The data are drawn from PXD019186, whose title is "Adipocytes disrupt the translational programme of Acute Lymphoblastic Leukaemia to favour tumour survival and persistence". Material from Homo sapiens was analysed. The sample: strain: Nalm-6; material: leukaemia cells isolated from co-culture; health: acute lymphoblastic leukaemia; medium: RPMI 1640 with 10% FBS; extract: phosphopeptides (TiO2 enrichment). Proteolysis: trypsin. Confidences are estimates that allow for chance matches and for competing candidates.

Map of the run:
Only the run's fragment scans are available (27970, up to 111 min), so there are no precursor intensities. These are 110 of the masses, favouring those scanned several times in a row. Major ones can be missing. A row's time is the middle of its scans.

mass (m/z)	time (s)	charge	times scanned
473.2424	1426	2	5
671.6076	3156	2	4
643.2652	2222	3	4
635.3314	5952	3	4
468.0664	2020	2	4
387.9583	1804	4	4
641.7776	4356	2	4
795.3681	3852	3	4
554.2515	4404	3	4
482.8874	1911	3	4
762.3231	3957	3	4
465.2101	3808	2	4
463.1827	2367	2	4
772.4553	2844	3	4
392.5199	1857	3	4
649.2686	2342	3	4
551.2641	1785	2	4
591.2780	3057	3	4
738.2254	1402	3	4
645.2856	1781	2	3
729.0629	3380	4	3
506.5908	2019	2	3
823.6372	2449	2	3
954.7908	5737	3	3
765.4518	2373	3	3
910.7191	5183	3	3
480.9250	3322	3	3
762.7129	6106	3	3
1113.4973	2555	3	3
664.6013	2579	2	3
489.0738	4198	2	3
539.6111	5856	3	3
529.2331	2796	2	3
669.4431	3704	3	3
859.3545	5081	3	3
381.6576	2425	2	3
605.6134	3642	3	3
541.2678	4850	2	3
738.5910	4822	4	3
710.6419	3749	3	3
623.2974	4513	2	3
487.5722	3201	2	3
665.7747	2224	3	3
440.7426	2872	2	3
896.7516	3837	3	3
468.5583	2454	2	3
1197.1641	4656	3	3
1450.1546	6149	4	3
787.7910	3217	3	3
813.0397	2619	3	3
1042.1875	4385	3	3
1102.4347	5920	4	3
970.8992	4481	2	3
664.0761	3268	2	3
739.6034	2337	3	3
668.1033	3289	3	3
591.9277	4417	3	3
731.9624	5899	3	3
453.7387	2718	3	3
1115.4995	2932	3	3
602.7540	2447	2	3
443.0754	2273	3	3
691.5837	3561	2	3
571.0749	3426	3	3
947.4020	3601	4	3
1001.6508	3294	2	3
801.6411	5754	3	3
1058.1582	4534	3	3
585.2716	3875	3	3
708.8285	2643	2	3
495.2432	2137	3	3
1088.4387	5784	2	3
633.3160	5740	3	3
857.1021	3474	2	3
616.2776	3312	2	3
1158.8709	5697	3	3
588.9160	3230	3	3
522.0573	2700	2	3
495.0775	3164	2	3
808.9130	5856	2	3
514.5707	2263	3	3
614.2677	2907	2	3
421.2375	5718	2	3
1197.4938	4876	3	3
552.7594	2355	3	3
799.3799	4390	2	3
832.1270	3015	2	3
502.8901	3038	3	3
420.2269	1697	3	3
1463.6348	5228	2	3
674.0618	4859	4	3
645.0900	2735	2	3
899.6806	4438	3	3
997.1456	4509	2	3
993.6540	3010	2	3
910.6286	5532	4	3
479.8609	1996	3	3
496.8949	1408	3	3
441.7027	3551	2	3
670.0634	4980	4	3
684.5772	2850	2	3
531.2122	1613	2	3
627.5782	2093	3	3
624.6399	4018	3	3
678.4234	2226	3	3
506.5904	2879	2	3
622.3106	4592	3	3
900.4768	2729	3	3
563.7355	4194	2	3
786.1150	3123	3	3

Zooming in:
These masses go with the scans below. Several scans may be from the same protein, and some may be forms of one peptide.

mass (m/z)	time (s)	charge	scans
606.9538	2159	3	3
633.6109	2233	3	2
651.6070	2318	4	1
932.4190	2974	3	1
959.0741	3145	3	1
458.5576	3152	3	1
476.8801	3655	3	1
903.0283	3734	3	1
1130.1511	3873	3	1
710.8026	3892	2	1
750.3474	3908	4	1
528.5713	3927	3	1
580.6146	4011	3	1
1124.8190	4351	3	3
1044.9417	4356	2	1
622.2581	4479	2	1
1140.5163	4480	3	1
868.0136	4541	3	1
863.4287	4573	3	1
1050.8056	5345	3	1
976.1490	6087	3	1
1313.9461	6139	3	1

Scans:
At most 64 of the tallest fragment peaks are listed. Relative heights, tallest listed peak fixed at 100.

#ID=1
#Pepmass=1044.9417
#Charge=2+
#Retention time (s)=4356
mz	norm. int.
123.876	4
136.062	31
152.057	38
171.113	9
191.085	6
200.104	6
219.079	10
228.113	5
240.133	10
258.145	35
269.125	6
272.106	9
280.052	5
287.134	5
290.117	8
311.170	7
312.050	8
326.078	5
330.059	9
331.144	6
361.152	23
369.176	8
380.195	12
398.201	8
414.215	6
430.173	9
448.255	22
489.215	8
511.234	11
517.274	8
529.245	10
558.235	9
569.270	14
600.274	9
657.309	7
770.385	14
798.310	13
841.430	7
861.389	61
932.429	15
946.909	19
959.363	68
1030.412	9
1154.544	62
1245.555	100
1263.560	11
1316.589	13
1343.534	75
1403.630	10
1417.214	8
Peptide: VASMAQSAPSEAPSC(+57.02)S(+79.97)PFGK 85%
Source protein: 55 kDa erythrocyte membrane protein (MPP1, Q00013)
Interpreted peaks: 171.113 b2 | 191.085 internal SM-CO | 200.104 internal AQ | 219.079 internal SM | 240.133 b3-H2O | 258.145 b3 | 269.125 internal AQS-H2O | 272.106 internal ASM-H2O | 287.134 internal AQS | 290.117 internal ASM | 331.144 internal MAQ | 361.152 internal ASMA | 448.255 y4 | 517.274 y5-H3PO4 | 861.389 y8-H3PO4 | 932.429 y9-H3PO4 | 959.363 y8 | 1030.412 y9 | 1245.555 y12-H3PO4 | 1316.589 y13-H3PO4 | 1343.534 y12 | 1403.630 y14-H3PO4

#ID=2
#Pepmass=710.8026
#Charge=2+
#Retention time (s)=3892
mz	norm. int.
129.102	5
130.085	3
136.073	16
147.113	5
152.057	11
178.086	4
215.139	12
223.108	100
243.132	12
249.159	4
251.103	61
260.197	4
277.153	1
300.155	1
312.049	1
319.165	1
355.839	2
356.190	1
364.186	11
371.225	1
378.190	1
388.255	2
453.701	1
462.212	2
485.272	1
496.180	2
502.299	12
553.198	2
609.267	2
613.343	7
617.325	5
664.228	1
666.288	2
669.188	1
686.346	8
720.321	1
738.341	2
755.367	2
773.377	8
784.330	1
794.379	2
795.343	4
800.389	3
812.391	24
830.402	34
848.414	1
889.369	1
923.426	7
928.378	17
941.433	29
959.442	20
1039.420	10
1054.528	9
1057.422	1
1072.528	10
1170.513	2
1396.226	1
Peptide: SYLEGSS(+79.97)DNQLK 95%
Source protein: Probable ATP-dependent RNA helicase DDX20 (DDX20, Q9UHI6)
Interpreted peaks: 129.102 y1-H2O | 130.085 y1-NH3 | 147.113 y1 | 215.139 internal LE-CO | 223.108 a2 | 243.132 internal LE | 249.159 internal YL-CO | 251.103 b2 | 260.197 y2 | 277.153 internal YL | 300.155 internal LEG | 356.190 internal NQL | 364.186 b3 | 371.225 y3-NH3 | 388.255 y3 | 485.272 y4-NH3 | 502.299 y4 | 617.325 y5 | 686.346 y6-H3PO4 | 773.377 y7-H3PO4 | 784.330 y6 | 830.402 y8-H3PO4 | 928.378 y8 | 959.442 y9-H3PO4 | 1057.422 y9 | 1072.528 y10-H3PO4 | 1170.513 y10

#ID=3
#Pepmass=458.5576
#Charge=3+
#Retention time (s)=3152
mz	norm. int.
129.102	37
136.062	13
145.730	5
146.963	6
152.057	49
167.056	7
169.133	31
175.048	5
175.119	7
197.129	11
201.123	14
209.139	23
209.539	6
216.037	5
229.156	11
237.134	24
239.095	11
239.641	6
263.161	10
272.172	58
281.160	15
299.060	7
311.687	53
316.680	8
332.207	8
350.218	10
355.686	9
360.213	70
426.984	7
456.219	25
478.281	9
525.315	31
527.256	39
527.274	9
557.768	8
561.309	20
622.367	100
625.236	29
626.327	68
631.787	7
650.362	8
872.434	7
Peptide: HVLQTAVADS(+79.97)PR 99%
Source protein: Treslin (TICRR, Q7Z2Z1)
Interpreted peaks: 175.119 y1 | 209.139 a2 | 237.134 b2 | 239.641 b4++ | 272.172 y2 | 281.160 b5-H2O++ | 316.680 b6-H2O++ | 332.207 b3-H2O | 350.218 b3 | 456.219 y4-H3PO4 | 478.281 b4 | 527.256 y5-H3PO4 | 561.309 b5-H2O | 622.367 a6 | 625.236 y5 | 626.327 y6-H3PO4 | 650.362 b6

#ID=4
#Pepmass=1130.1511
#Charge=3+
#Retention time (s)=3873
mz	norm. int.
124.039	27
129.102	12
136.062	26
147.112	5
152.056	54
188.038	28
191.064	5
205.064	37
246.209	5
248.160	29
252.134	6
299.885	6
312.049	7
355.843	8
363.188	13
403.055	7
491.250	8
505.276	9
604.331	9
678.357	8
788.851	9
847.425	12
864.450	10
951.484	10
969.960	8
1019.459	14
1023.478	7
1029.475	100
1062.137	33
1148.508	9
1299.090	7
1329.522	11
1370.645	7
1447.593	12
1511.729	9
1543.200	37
Peptide: GM(+15.99)PPGLQGQSVSSGSSEIKS(+79.97)DDEGDENLQDTK 55%; else GM(+15.99)PPGLQGQSVSSGSS(+79.97)EIKSDDEGDENLQDTK 5%; else GM(+15.99)PPGLQGQSVS(+79.97)SGSSEIKSDDEGDENLQDTK 5%; else GM(+15.99)PPGLQGQSVSSGS(+79.97)SEIKSDDEGDENLQDTK 5%
Source protein: Transcription factor 4 (TCF4, P15884), if the peptide is right
Interpreted peaks (best match): 129.102 y1-H2O | 147.112 y1 | 205.064 b2 | 248.160 y2 | 252.134 internal PPG | 363.188 y3 | 491.250 y4 | 505.276 b6-CH4SO | 604.331 y5 | 847.425 y7 | 1019.459 y9 | 1062.137 y30+++ | 1148.508 y10 | 1447.593 y13-H3PO4

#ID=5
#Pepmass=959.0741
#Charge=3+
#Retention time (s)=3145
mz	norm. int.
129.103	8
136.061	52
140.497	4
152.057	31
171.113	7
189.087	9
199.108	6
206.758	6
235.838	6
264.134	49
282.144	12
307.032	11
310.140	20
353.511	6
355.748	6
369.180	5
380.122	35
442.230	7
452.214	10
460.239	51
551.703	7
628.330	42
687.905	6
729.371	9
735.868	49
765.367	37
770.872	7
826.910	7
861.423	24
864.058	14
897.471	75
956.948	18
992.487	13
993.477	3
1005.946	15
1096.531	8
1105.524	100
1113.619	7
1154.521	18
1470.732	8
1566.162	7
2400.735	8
Peptide: TSPTT(+79.97)PEASATNS(+79.97)PC(+57.02)TSKPATPAPSEK 35%; else TS(+79.97)PTTPEASATNS(+79.97)PC(+57.02)TSKPATPAPSEK 15%; else TSPTT(+79.97)PEAS(+79.97)ATNSPC(+57.02)TSKPATPAPSEK 10%; else TSPTT(+79.97)PEASAT(+79.97)NSPC(+57.02)TSKPATPAPSEK 5%
Source protein: Chromodomain-helicase-DNA-binding protein 3 (CHD3, Q12873), if the peptide is right
Interpreted peaks (best match): 129.103 y1-H2O | 171.113 internal PT-CO | 189.087 b2 | 199.108 internal PT | 369.180 b4-H2O | 380.122 internal PTT(+79.97) | 442.230 y4-H2O | 460.239 y4 | 628.330 y6 | 729.371 y7 | 735.868 y14++ | 897.471 y9 | 956.948 y19-H3PO4++ | 992.487 y20-H3PO4++ | 1005.946 y19++ | 1105.524 y22-H3PO4++ | 1154.521 y22++ | 1470.732 y14

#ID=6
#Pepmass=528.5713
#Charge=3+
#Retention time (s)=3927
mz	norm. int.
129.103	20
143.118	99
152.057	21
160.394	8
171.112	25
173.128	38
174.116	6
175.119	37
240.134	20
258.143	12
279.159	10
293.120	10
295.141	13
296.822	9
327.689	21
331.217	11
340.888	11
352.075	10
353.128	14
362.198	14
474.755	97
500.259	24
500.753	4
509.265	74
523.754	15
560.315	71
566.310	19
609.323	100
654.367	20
Peptide: GLSLS(+79.97)PQS(+79.97)PPERR 90%; else GLS(+79.97)LSPQS(+79.97)PPERR 10%
Source protein: Treslin (TICRR, Q7Z2Z1)
Interpreted peaks (best match): 143.118 a2 | 171.112 b2 | 175.119 y1 | 240.134 b3-H2O | 258.143 b3 | 279.159 y4++ | 327.689 y5++ | 331.217 y2 | 362.198 y6-H3PO4++ | 474.755 y8-H3PO4++ | 654.367 y5

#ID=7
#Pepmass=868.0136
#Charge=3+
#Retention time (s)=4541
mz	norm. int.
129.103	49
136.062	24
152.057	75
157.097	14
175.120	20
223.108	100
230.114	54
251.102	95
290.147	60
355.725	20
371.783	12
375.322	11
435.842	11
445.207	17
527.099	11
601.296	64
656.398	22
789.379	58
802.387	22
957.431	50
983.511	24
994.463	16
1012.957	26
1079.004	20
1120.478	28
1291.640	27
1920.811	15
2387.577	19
Peptide: SYLEGS(+79.97)S(+79.97)DNQLKDSESTPVDDR 70%; else S(+79.97)YLEGS(+79.97)SDNQLKDSESTPVDDR 5%
Source protein: Probable ATP-dependent RNA helicase DDX20 (DDX20, Q9UHI6), if the peptide is right
Interpreted peaks (best match): 175.120 y1 | 223.108 a2 | 251.102 b2 | 290.147 y2 | 601.296 y5 | 789.379 y7 | 802.387 y14++ | 1120.478 y10

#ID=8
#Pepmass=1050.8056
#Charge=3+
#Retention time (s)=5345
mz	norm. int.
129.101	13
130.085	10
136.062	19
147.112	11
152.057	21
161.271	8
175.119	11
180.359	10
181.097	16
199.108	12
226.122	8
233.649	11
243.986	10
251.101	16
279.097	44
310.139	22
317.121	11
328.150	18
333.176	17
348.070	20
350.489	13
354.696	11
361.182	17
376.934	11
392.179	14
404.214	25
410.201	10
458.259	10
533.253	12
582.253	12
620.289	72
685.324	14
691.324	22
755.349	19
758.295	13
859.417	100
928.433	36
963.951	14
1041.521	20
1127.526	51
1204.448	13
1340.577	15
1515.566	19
Peptide: VEGSPTEEANLPTELQDNSLS(+79.97)PAASEAGEK 90%
Source protein: Lipopolysaccharide-responsive and beige-like anchor protein (LRBA, P50851)
Interpreted peaks: 129.101 y1-H2O | 130.085 y1-NH3 | 147.112 y1 | 181.097 internal PT-H2O | 199.108 internal PT | 310.139 internal PTE-H2O | 328.150 internal PTE | 333.176 y3 | 404.214 y4 | 533.253 y5 | 620.289 y6 | 691.324 y7 | 859.417 y9 | 928.433 y10-H3PO4 | 1041.521 y11-H3PO4 | 1127.526 b11 | 1340.577 y13

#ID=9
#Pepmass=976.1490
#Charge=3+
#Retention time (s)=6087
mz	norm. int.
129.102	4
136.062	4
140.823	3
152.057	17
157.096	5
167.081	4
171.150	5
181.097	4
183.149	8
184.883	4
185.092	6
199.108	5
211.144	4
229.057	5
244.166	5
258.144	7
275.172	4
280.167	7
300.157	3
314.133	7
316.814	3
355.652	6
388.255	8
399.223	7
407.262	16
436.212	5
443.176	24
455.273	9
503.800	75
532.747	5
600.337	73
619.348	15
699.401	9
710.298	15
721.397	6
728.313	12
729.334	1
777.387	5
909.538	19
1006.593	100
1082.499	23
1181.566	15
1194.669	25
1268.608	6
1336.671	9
Peptide: SPEEPSTPGTVVSS(+79.97)PSISTPPIVPDIQK 65%; else SPEEPSTPGTVVSSPS(+79.97)ISTPPIVPDIQK 25%
Source protein: Pre-mRNA cleavage complex 2 protein Pcf11 (PCF11, O94913)
Interpreted peaks (best match): 129.102 y1-H2O | 157.096 a2 | 167.081 b2-H2O | 181.097 internal TP-H2O | 183.149 internal PI-CO | 185.092 b2 | 199.108 internal TP | 211.144 internal PI | 258.144 y2-NH3 | 275.172 y2 | 314.133 b3 | 388.255 y3 | 399.223 internal ISTP | 407.262 internal PPIV | 443.176 b4 | 455.273 y8++ | 503.800 y9++ | 600.337 y5 | 619.348 internal PPIVPD | 699.401 y6 | 710.298 b7-H2O | 728.313 b7 | 909.538 y8 | 1006.593 y9 | 1082.499 b11 | 1181.566 b12 | 1194.669 y11 | 1268.608 b13

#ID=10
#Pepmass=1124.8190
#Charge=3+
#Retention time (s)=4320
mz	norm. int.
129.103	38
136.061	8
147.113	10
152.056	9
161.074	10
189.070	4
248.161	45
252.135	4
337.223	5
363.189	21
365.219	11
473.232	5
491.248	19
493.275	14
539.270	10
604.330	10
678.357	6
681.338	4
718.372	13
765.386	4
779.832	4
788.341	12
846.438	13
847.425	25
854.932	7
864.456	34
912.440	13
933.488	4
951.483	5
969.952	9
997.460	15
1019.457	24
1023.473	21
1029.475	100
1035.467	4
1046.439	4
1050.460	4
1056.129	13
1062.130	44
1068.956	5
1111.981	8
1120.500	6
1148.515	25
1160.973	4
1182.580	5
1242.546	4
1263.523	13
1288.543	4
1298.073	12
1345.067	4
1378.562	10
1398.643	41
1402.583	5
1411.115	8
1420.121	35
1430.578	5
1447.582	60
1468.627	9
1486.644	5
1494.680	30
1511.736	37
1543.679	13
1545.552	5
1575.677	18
Peptide: GMPPGLQGQSVSSGSSEIKS(+79.97)DDEGDENLQDTK 99%
Source protein: Transcription factor 4 (TCF4, P15884)
Interpreted peaks: 129.103 y1-H2O | 147.113 y1 | 161.074 a2 | 189.070 b2 | 248.161 y2 | 252.135 internal PPG | 363.189 y3 | 365.219 internal PPGL | 473.232 y4-H2O | 491.248 y4 | 493.275 internal PPGLQ | 604.330 y5 | 681.338 b7 | 718.372 y6 | 788.341 y14-H3PO4++ | 847.425 y7 | 1019.457 y9 | 1046.439 b21-H2O++ | 1062.130 y30+++ | 1111.981 y21-H3PO4++ | 1148.515 y10 | 1160.973 y21++ | 1263.523 y11 | 1378.562 y12 | 1447.582 y13-H3PO4 | 1486.644 y28-H2O++ | 1543.679 y30-H3PO4++ | 1545.552 y13 | 1575.677 y14-H3PO4

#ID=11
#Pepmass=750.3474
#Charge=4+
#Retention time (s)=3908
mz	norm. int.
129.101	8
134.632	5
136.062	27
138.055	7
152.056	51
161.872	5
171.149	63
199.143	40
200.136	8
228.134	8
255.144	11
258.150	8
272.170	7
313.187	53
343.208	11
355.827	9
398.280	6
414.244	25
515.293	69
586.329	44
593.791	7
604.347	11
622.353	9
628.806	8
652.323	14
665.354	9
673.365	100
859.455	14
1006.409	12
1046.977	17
Peptide: VVNITS(+79.97)PGHDASSRS(+79.97)PTTTASVSATAAPR 25%; else VVNITS(+79.97)PGHDASSRSPTTT(+79.97)ASVSATAAPR 5%; else VVNITS(+79.97)PGHDASS(+79.97)RSPTTTASVSATAAPR 5%; else VVNITS(+79.97)PGHDAS(+79.97)SRSPTTTASVSATAAPR 5%
Source protein: ETS-related transcription factor Elf-2 (ELF2, Q15723), if the peptide is right
Interpreted peaks (best match): 171.149 a2 | 199.143 b2 | 228.134 internal NI | 255.144 y2-NH3 | 258.150 y5++ | 272.170 y2 | 313.187 b3 | 343.208 y3 | 414.244 y4 | 515.293 y5 | 586.329 y6 | 673.365 y7 | 859.455 y9

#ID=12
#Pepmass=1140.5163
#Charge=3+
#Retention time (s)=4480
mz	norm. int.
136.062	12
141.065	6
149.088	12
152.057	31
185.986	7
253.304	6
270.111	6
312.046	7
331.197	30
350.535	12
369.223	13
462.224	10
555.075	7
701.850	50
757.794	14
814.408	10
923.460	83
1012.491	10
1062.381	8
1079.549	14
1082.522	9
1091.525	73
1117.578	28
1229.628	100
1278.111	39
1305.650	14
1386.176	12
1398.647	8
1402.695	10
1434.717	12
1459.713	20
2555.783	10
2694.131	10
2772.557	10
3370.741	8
Peptide: GTEPS(+79.97)PGGTPQPSRPVS(+79.97)PAGPPEGVPEEAQPPR 45%; else GTEPS(+79.97)PGGTPQPS(+79.97)RPVSPAGPPEGVPEEAQPPR 15%; else GTEPSPGGT(+79.97)PQPSRPVS(+79.97)PAGPPEGVPEEAQPPR 10%; else GT(+79.97)EPSPGGTPQPSRPVS(+79.97)PAGPPEGVPEEAQPPR 10%
Source protein: B-cell CLL/lymphoma 7 protein family member C (BCL7C, Q8WUZ0), if the peptide is right
Interpreted peaks (best match): 141.065 b2-H2O | 270.111 b3-H2O | 369.223 y3 | 462.224 y8++ | 701.850 y13++ | 814.408 y16++ | 923.460 y8 | 1079.549 y10 | 1229.628 y24-H3PO4++ | 1305.650 y12 | 1386.176 y27++ | 1402.695 y13 | 1459.713 y14

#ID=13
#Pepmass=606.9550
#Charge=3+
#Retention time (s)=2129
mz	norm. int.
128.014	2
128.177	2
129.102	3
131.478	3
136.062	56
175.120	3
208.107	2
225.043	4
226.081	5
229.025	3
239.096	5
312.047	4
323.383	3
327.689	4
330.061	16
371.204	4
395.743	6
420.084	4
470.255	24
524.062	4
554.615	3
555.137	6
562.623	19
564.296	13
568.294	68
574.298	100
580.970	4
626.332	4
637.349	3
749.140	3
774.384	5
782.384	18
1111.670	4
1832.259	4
Peptide: RPAEATSS(+79.97)PTSPERPR 80%; else RPAEATS(+79.97)SPTSPERPR 10%
Source protein: Multiple myeloma tumor-associated protein 2 (MMTAG2, Q9BU76)
Interpreted peaks (best match): 175.120 y1 | 327.689 y5++ | 371.204 y6++ | 470.255 y8++ | 574.298 parent-H3PO4+++ | 626.332 b6 | 637.349 y5-NH3 | 782.384 b8-H3PO4

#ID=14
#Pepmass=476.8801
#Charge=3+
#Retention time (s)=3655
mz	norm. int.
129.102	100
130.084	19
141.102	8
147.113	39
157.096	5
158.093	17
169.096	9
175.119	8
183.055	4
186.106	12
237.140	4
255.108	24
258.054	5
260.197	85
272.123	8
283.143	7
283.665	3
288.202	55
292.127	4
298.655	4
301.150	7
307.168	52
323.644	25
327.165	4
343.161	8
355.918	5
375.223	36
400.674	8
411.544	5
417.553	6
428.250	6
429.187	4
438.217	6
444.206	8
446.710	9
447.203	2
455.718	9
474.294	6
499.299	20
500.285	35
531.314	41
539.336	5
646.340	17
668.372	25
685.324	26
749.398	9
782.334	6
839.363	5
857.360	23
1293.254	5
Peptide: GKDSLS(+79.97)DDGVDLK 60%; else GKDS(+79.97)LSDDGVDLK 40%
Source protein: Tyrosine-protein kinase Lyn (LYN, P07948)
Interpreted peaks (best match): 129.102 y1-H2O | 130.084 y1-NH3 | 147.113 y1 | 169.096 b2-NH3 | 260.197 y2 | 272.123 internal DGV | 283.143 b3-H2O | 301.150 b3 | 343.161 b7-H3PO4++ | 375.223 y3 | 400.674 b8-H3PO4++ | 429.187 b9-H3PO4++ | 474.294 y4 | 531.314 y5 | 646.340 y6 | 857.360 b9-H3PO4

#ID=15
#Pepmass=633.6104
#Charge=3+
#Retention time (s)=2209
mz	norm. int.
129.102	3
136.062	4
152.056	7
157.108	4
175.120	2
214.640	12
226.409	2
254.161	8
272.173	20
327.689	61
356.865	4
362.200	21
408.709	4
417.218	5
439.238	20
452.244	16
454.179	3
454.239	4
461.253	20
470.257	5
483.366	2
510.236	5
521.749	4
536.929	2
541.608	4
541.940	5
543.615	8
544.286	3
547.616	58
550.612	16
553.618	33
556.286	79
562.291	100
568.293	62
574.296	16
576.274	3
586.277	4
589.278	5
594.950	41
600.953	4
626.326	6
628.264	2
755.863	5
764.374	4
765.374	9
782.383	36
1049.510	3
Peptide: RPAEATSS(+79.97)PTS(+79.97)PERPR 95%
Source protein: Multiple myeloma tumor-associated protein 2 (MMTAG2, Q9BU76)
Interpreted peaks: 157.108 y1-H2O | 175.120 y1 | 214.640 y3++ | 254.161 b2 | 272.173 y2 | 327.689 y5++ | 362.200 y6-H3PO4++ | 454.239 b4 | 461.253 y8-H3PO4++ | 510.236 y8++ | 600.953 parent-H3PO4+++ | 626.326 b6 | 782.383 b8-H3PO4

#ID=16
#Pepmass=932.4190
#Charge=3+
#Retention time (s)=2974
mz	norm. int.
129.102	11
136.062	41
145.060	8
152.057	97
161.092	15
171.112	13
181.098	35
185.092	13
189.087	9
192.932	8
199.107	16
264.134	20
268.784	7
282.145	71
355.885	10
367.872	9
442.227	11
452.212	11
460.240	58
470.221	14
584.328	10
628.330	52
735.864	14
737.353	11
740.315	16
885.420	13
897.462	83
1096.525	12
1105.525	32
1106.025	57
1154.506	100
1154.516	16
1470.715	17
Peptide: TSPTTPEASATNS(+79.97)PC(+57.02)TSKPATPAPSEK 40%; else TSPTTPEAS(+79.97)ATNSPC(+57.02)TSKPATPAPSEK 10%; else TSPTTPEASAT(+79.97)NSPC(+57.02)TSKPATPAPSEK 5%
Source protein: Chromodomain-helicase-DNA-binding protein 3 (CHD3, Q12873), if the peptide is right
Interpreted peaks (best match): 129.102 y1-H2O | 161.092 a2 | 189.087 b2 | 442.227 y4-H2O | 460.240 y4 | 470.221 b5-H2O | 628.330 y6 | 735.864 y14++ | 897.462 y9 | 1105.525 y22-H3PO4++ | 1106.025 y22-H3PO4++ isotope | 1154.516 y22++ | 1470.715 y14

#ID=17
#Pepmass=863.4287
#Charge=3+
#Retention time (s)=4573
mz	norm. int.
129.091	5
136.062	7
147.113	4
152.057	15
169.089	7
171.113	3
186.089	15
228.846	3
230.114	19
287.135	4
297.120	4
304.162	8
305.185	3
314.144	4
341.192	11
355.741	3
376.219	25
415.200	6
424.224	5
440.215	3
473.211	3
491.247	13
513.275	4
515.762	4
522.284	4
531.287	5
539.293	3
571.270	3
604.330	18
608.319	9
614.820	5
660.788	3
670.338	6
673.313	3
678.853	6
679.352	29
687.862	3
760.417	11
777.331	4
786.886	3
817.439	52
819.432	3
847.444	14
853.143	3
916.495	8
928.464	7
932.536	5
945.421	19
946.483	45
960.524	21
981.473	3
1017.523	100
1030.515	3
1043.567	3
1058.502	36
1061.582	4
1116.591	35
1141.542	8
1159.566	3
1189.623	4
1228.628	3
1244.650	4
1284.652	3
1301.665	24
Peptide: SPRPTS(+79.97)APAITQGQVAEGGVLDASAK 95%
Source protein: Protein 4.1 (EPB41, P11171)
Interpreted peaks: 147.113 y1 | 171.113 internal VA | 186.089 internal QG | 230.114 internal TQ | 287.135 internal TQG | 305.185 y3 | 314.144 internal QGQ | 341.192 b3 | 376.219 y4 | 424.224 b9-H3PO4++ | 473.211 b9++ | 491.247 y5 | 531.287 b11-H3PO4++ | 539.293 b5 | 571.270 b11-H2O++ | 604.330 y6 | 608.319 b6-H3PO4 | 679.352 b7-H3PO4 | 687.862 b14-H3PO4++ | 760.417 y8 | 777.331 b7 | 817.439 y9 | 847.444 b9-H3PO4 | 928.464 y10-H2O | 945.421 b9 | 946.483 y10 | 960.524 b10-H3PO4 | 1017.523 y11 | 1058.502 b10 | 1061.582 b11-H3PO4 | 1116.591 y12 | 1141.542 b11-H2O | 1159.566 b11 | 1189.623 b12-H3PO4 | 1244.650 y13 | 1284.652 y14-NH3 | 1301.665 y14

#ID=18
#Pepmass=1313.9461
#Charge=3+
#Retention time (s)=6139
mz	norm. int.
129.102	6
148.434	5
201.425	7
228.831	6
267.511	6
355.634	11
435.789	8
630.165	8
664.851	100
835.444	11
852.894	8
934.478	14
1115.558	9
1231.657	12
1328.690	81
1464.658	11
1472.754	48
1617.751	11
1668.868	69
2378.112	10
Peptide: ALASIYS(+79.97)PDHTNNSFSSNPSTPVGSPPSLSAGTAVWSR 20%; else ALASIYSPDHTNNSFSS(+79.97)NPSTPVGSPPSLSAGTAVWSR 5%; else ALASIYSPDHTNNS(+79.97)FSSNPSTPVGSPPSLSAGTAVWSR 5%; else ALASIYSPDHTNNSFS(+79.97)SNPSTPVGSPPSLSAGTAVWSR 5%
Source protein: Transcription factor 4 (TCF4, P15884), if the peptide is right
Interpreted peaks (best match): 664.851 y13++ | 934.478 y9 | 1231.657 y12 | 1328.690 y13 | 1472.754 y15 | 1668.868 y17

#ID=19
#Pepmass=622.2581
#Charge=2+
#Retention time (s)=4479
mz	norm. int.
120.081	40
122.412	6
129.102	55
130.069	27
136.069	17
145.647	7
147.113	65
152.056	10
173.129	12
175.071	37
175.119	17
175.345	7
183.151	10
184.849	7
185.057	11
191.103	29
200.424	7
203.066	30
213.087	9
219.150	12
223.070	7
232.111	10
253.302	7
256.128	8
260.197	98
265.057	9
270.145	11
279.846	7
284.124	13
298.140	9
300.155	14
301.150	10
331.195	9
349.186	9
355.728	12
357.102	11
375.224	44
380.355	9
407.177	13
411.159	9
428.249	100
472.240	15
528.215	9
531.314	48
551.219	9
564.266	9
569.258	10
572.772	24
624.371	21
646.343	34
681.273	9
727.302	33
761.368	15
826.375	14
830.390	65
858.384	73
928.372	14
Peptide: DSLS(+79.97)DDGVDLK 99%
Source protein: Tyrosine-protein kinase Lyn (LYN, P07948)
Interpreted peaks: 129.102 y1-H2O | 147.113 y1 | 175.071 a2 | 185.057 b2-H2O | 203.066 b2 | 260.197 y2 | 298.140 b3-H2O | 375.224 y3 | 472.240 y9-H3PO4++ | 531.314 y5 | 646.343 y6 | 761.368 y7 | 830.390 y8-H3PO4 | 928.372 y8

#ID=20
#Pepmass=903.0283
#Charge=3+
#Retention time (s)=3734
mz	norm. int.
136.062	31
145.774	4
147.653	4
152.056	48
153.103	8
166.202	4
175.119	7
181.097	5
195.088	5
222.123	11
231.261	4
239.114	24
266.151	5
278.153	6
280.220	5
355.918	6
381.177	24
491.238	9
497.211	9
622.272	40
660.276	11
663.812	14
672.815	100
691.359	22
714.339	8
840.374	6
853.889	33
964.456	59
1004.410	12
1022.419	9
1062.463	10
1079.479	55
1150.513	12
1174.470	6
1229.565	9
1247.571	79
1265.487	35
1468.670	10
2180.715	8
Peptide: SGTNHYSTSSC(+57.02)T(+79.97)PPAN(+0.98)GTDSIMANR 90%
Source protein: Transcription factor 4 (TCF4, P15884)
Interpreted peaks: 175.119 y1 | 266.151 internal PPA | 381.177 internal PPAN(+0.98) | 491.238 y4 | 497.211 b5 | 660.276 b6 | 663.812 y13-H2O++ | 672.815 y13++ | 691.359 y6 | 714.339 y14-H3PO4++ | 964.456 y9 | 1004.410 b10-H2O | 1022.419 b10 | 1062.463 y10-NH3 | 1079.479 y10 | 1150.513 y11 | 1174.470 y21++ | 1229.565 y12-H2O | 1247.571 y12 | 1265.487 b12-H3PO4

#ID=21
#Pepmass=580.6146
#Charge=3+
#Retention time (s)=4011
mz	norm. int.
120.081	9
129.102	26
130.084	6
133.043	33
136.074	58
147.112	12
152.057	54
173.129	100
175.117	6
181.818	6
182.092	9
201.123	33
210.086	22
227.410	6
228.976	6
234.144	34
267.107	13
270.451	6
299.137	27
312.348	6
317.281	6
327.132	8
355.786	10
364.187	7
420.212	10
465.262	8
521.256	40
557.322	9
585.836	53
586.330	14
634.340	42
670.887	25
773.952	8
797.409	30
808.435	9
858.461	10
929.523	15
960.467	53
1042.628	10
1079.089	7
Peptide: EIQKS(+79.97)IYYITGESK as its M+1 isotope 90%; else EIQKSIY(+79.97)YITGESK as its M+1 isotope 10%
Source protein: Putative heat shock protein HSP 90-beta 2 (HSP90AB2P, Q58FF8)
Interpreted peaks (best match): 129.102 y1-H2O | 130.084 y1-NH3 | 136.074 imm. Y | 147.112 y1 | 234.144 y2 | 420.212 y4 | 521.256 y5 | 634.340 y6 | 797.409 y7 | 960.467 y8

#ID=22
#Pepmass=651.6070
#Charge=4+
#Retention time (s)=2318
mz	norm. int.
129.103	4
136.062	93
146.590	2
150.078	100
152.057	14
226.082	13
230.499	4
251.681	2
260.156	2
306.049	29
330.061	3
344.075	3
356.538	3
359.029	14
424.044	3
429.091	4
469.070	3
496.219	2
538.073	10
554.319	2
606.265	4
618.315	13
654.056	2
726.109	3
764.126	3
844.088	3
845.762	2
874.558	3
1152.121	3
Peptide: none found

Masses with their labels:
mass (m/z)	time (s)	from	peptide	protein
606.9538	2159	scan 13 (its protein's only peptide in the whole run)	RPAEATSS(+79.97)PTSPERPR (site uncertain)	MMTAG2 (rests on one peptide)
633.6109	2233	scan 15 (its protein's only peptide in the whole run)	RPAEATSS(+79.97)PTS(+79.97)PERPR	MMTAG2 (rests on one peptide)
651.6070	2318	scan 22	unassigned	-
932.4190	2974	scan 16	TSPTTPEASATNS(+79.97)PC(+57.02)TSKPATPAPSEK (only a guess)	CHD3, if the peptide is right
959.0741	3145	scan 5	TSPTT(+79.97)PEASATNS(+79.97)PC(+57.02)TSKPATPAPSEK (only a guess)	CHD3, if the peptide is right
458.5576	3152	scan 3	HVLQTAVADS(+79.97)PR	TICRR
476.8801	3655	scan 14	GKDSLS(+79.97)DDGVDLK (site uncertain)	LYN
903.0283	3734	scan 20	SGTNHYSTSSC(+57.02)T(+79.97)PPAN(+0.98)GTDSIMANR	TCF4
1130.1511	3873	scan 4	GM(+15.99)PPGLQGQSVSSGSSEIKS(+79.97)DDEGDENLQDTK (uncertain)	TCF4, if the peptide is right
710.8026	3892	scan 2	SYLEGSS(+79.97)DNQLK	DDX20
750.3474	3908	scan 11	VVNITS(+79.97)PGHDASSRS(+79.97)PTTTASVSATAAPR (only a guess)	ELF2, if the peptide is right
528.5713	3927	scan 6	GLSLS(+79.97)PQS(+79.97)PPERR (site uncertain)	TICRR
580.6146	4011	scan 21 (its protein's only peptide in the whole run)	EIQKS(+79.97)IYYITGESK as its M+1 isotope (site uncertain)	HSP90AB2P (rests on one peptide)
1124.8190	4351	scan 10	GMPPGLQGQSVSSGSSEIKS(+79.97)DDEGDENLQDTK	TCF4
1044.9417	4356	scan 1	VASMAQSAPSEAPSC(+57.02)S(+79.97)PFGK	MPP1
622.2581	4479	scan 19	DSLS(+79.97)DDGVDLK	LYN
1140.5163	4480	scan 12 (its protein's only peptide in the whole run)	GTEPS(+79.97)PGGTPQPSRPVS(+79.97)PAGPPEGVPEEAQPPR (only a guess)	BCL7C, if the peptide is right (rests on one peptide)
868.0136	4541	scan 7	SYLEGS(+79.97)S(+79.97)DNQLKDSESTPVDDR (uncertain)	DDX20, if the peptide is right
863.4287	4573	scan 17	SPRPTS(+79.97)APAITQGQVAEGGVLDASAK	EPB41
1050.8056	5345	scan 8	VEGSPTEEANLPTELQDNSLS(+79.97)PAASEAGEK	LRBA
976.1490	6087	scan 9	SPEEPSTPGTVVSS(+79.97)PSISTPPIVPDIQK (site uncertain)	PCF11
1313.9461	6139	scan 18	ALASIYS(+79.97)PDHTNNSFSSNPSTPVGSPPSLSAGTAVWSR (only a guess)	TCF4, if the peptide is right

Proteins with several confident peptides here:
- Scans 3 and 6: 2 peptides of Treslin (TICRR, Q7Z2Z1). These scans cover residues 432-443 and 1426-1438 of its 1910 residues.
- Scans 10 and 20: 2 peptides of Transcription factor 4 (TCF4, P15884). These scans cover residues 286-310 and 496-527 of its 667 residues. Scans 4 and 18 may belong here too.
- Scans 14 and 19: 2 peptides of Tyrosine-protein kinase Lyn (LYN, P07948). These scans cover residues 8-20 of its 512 residues.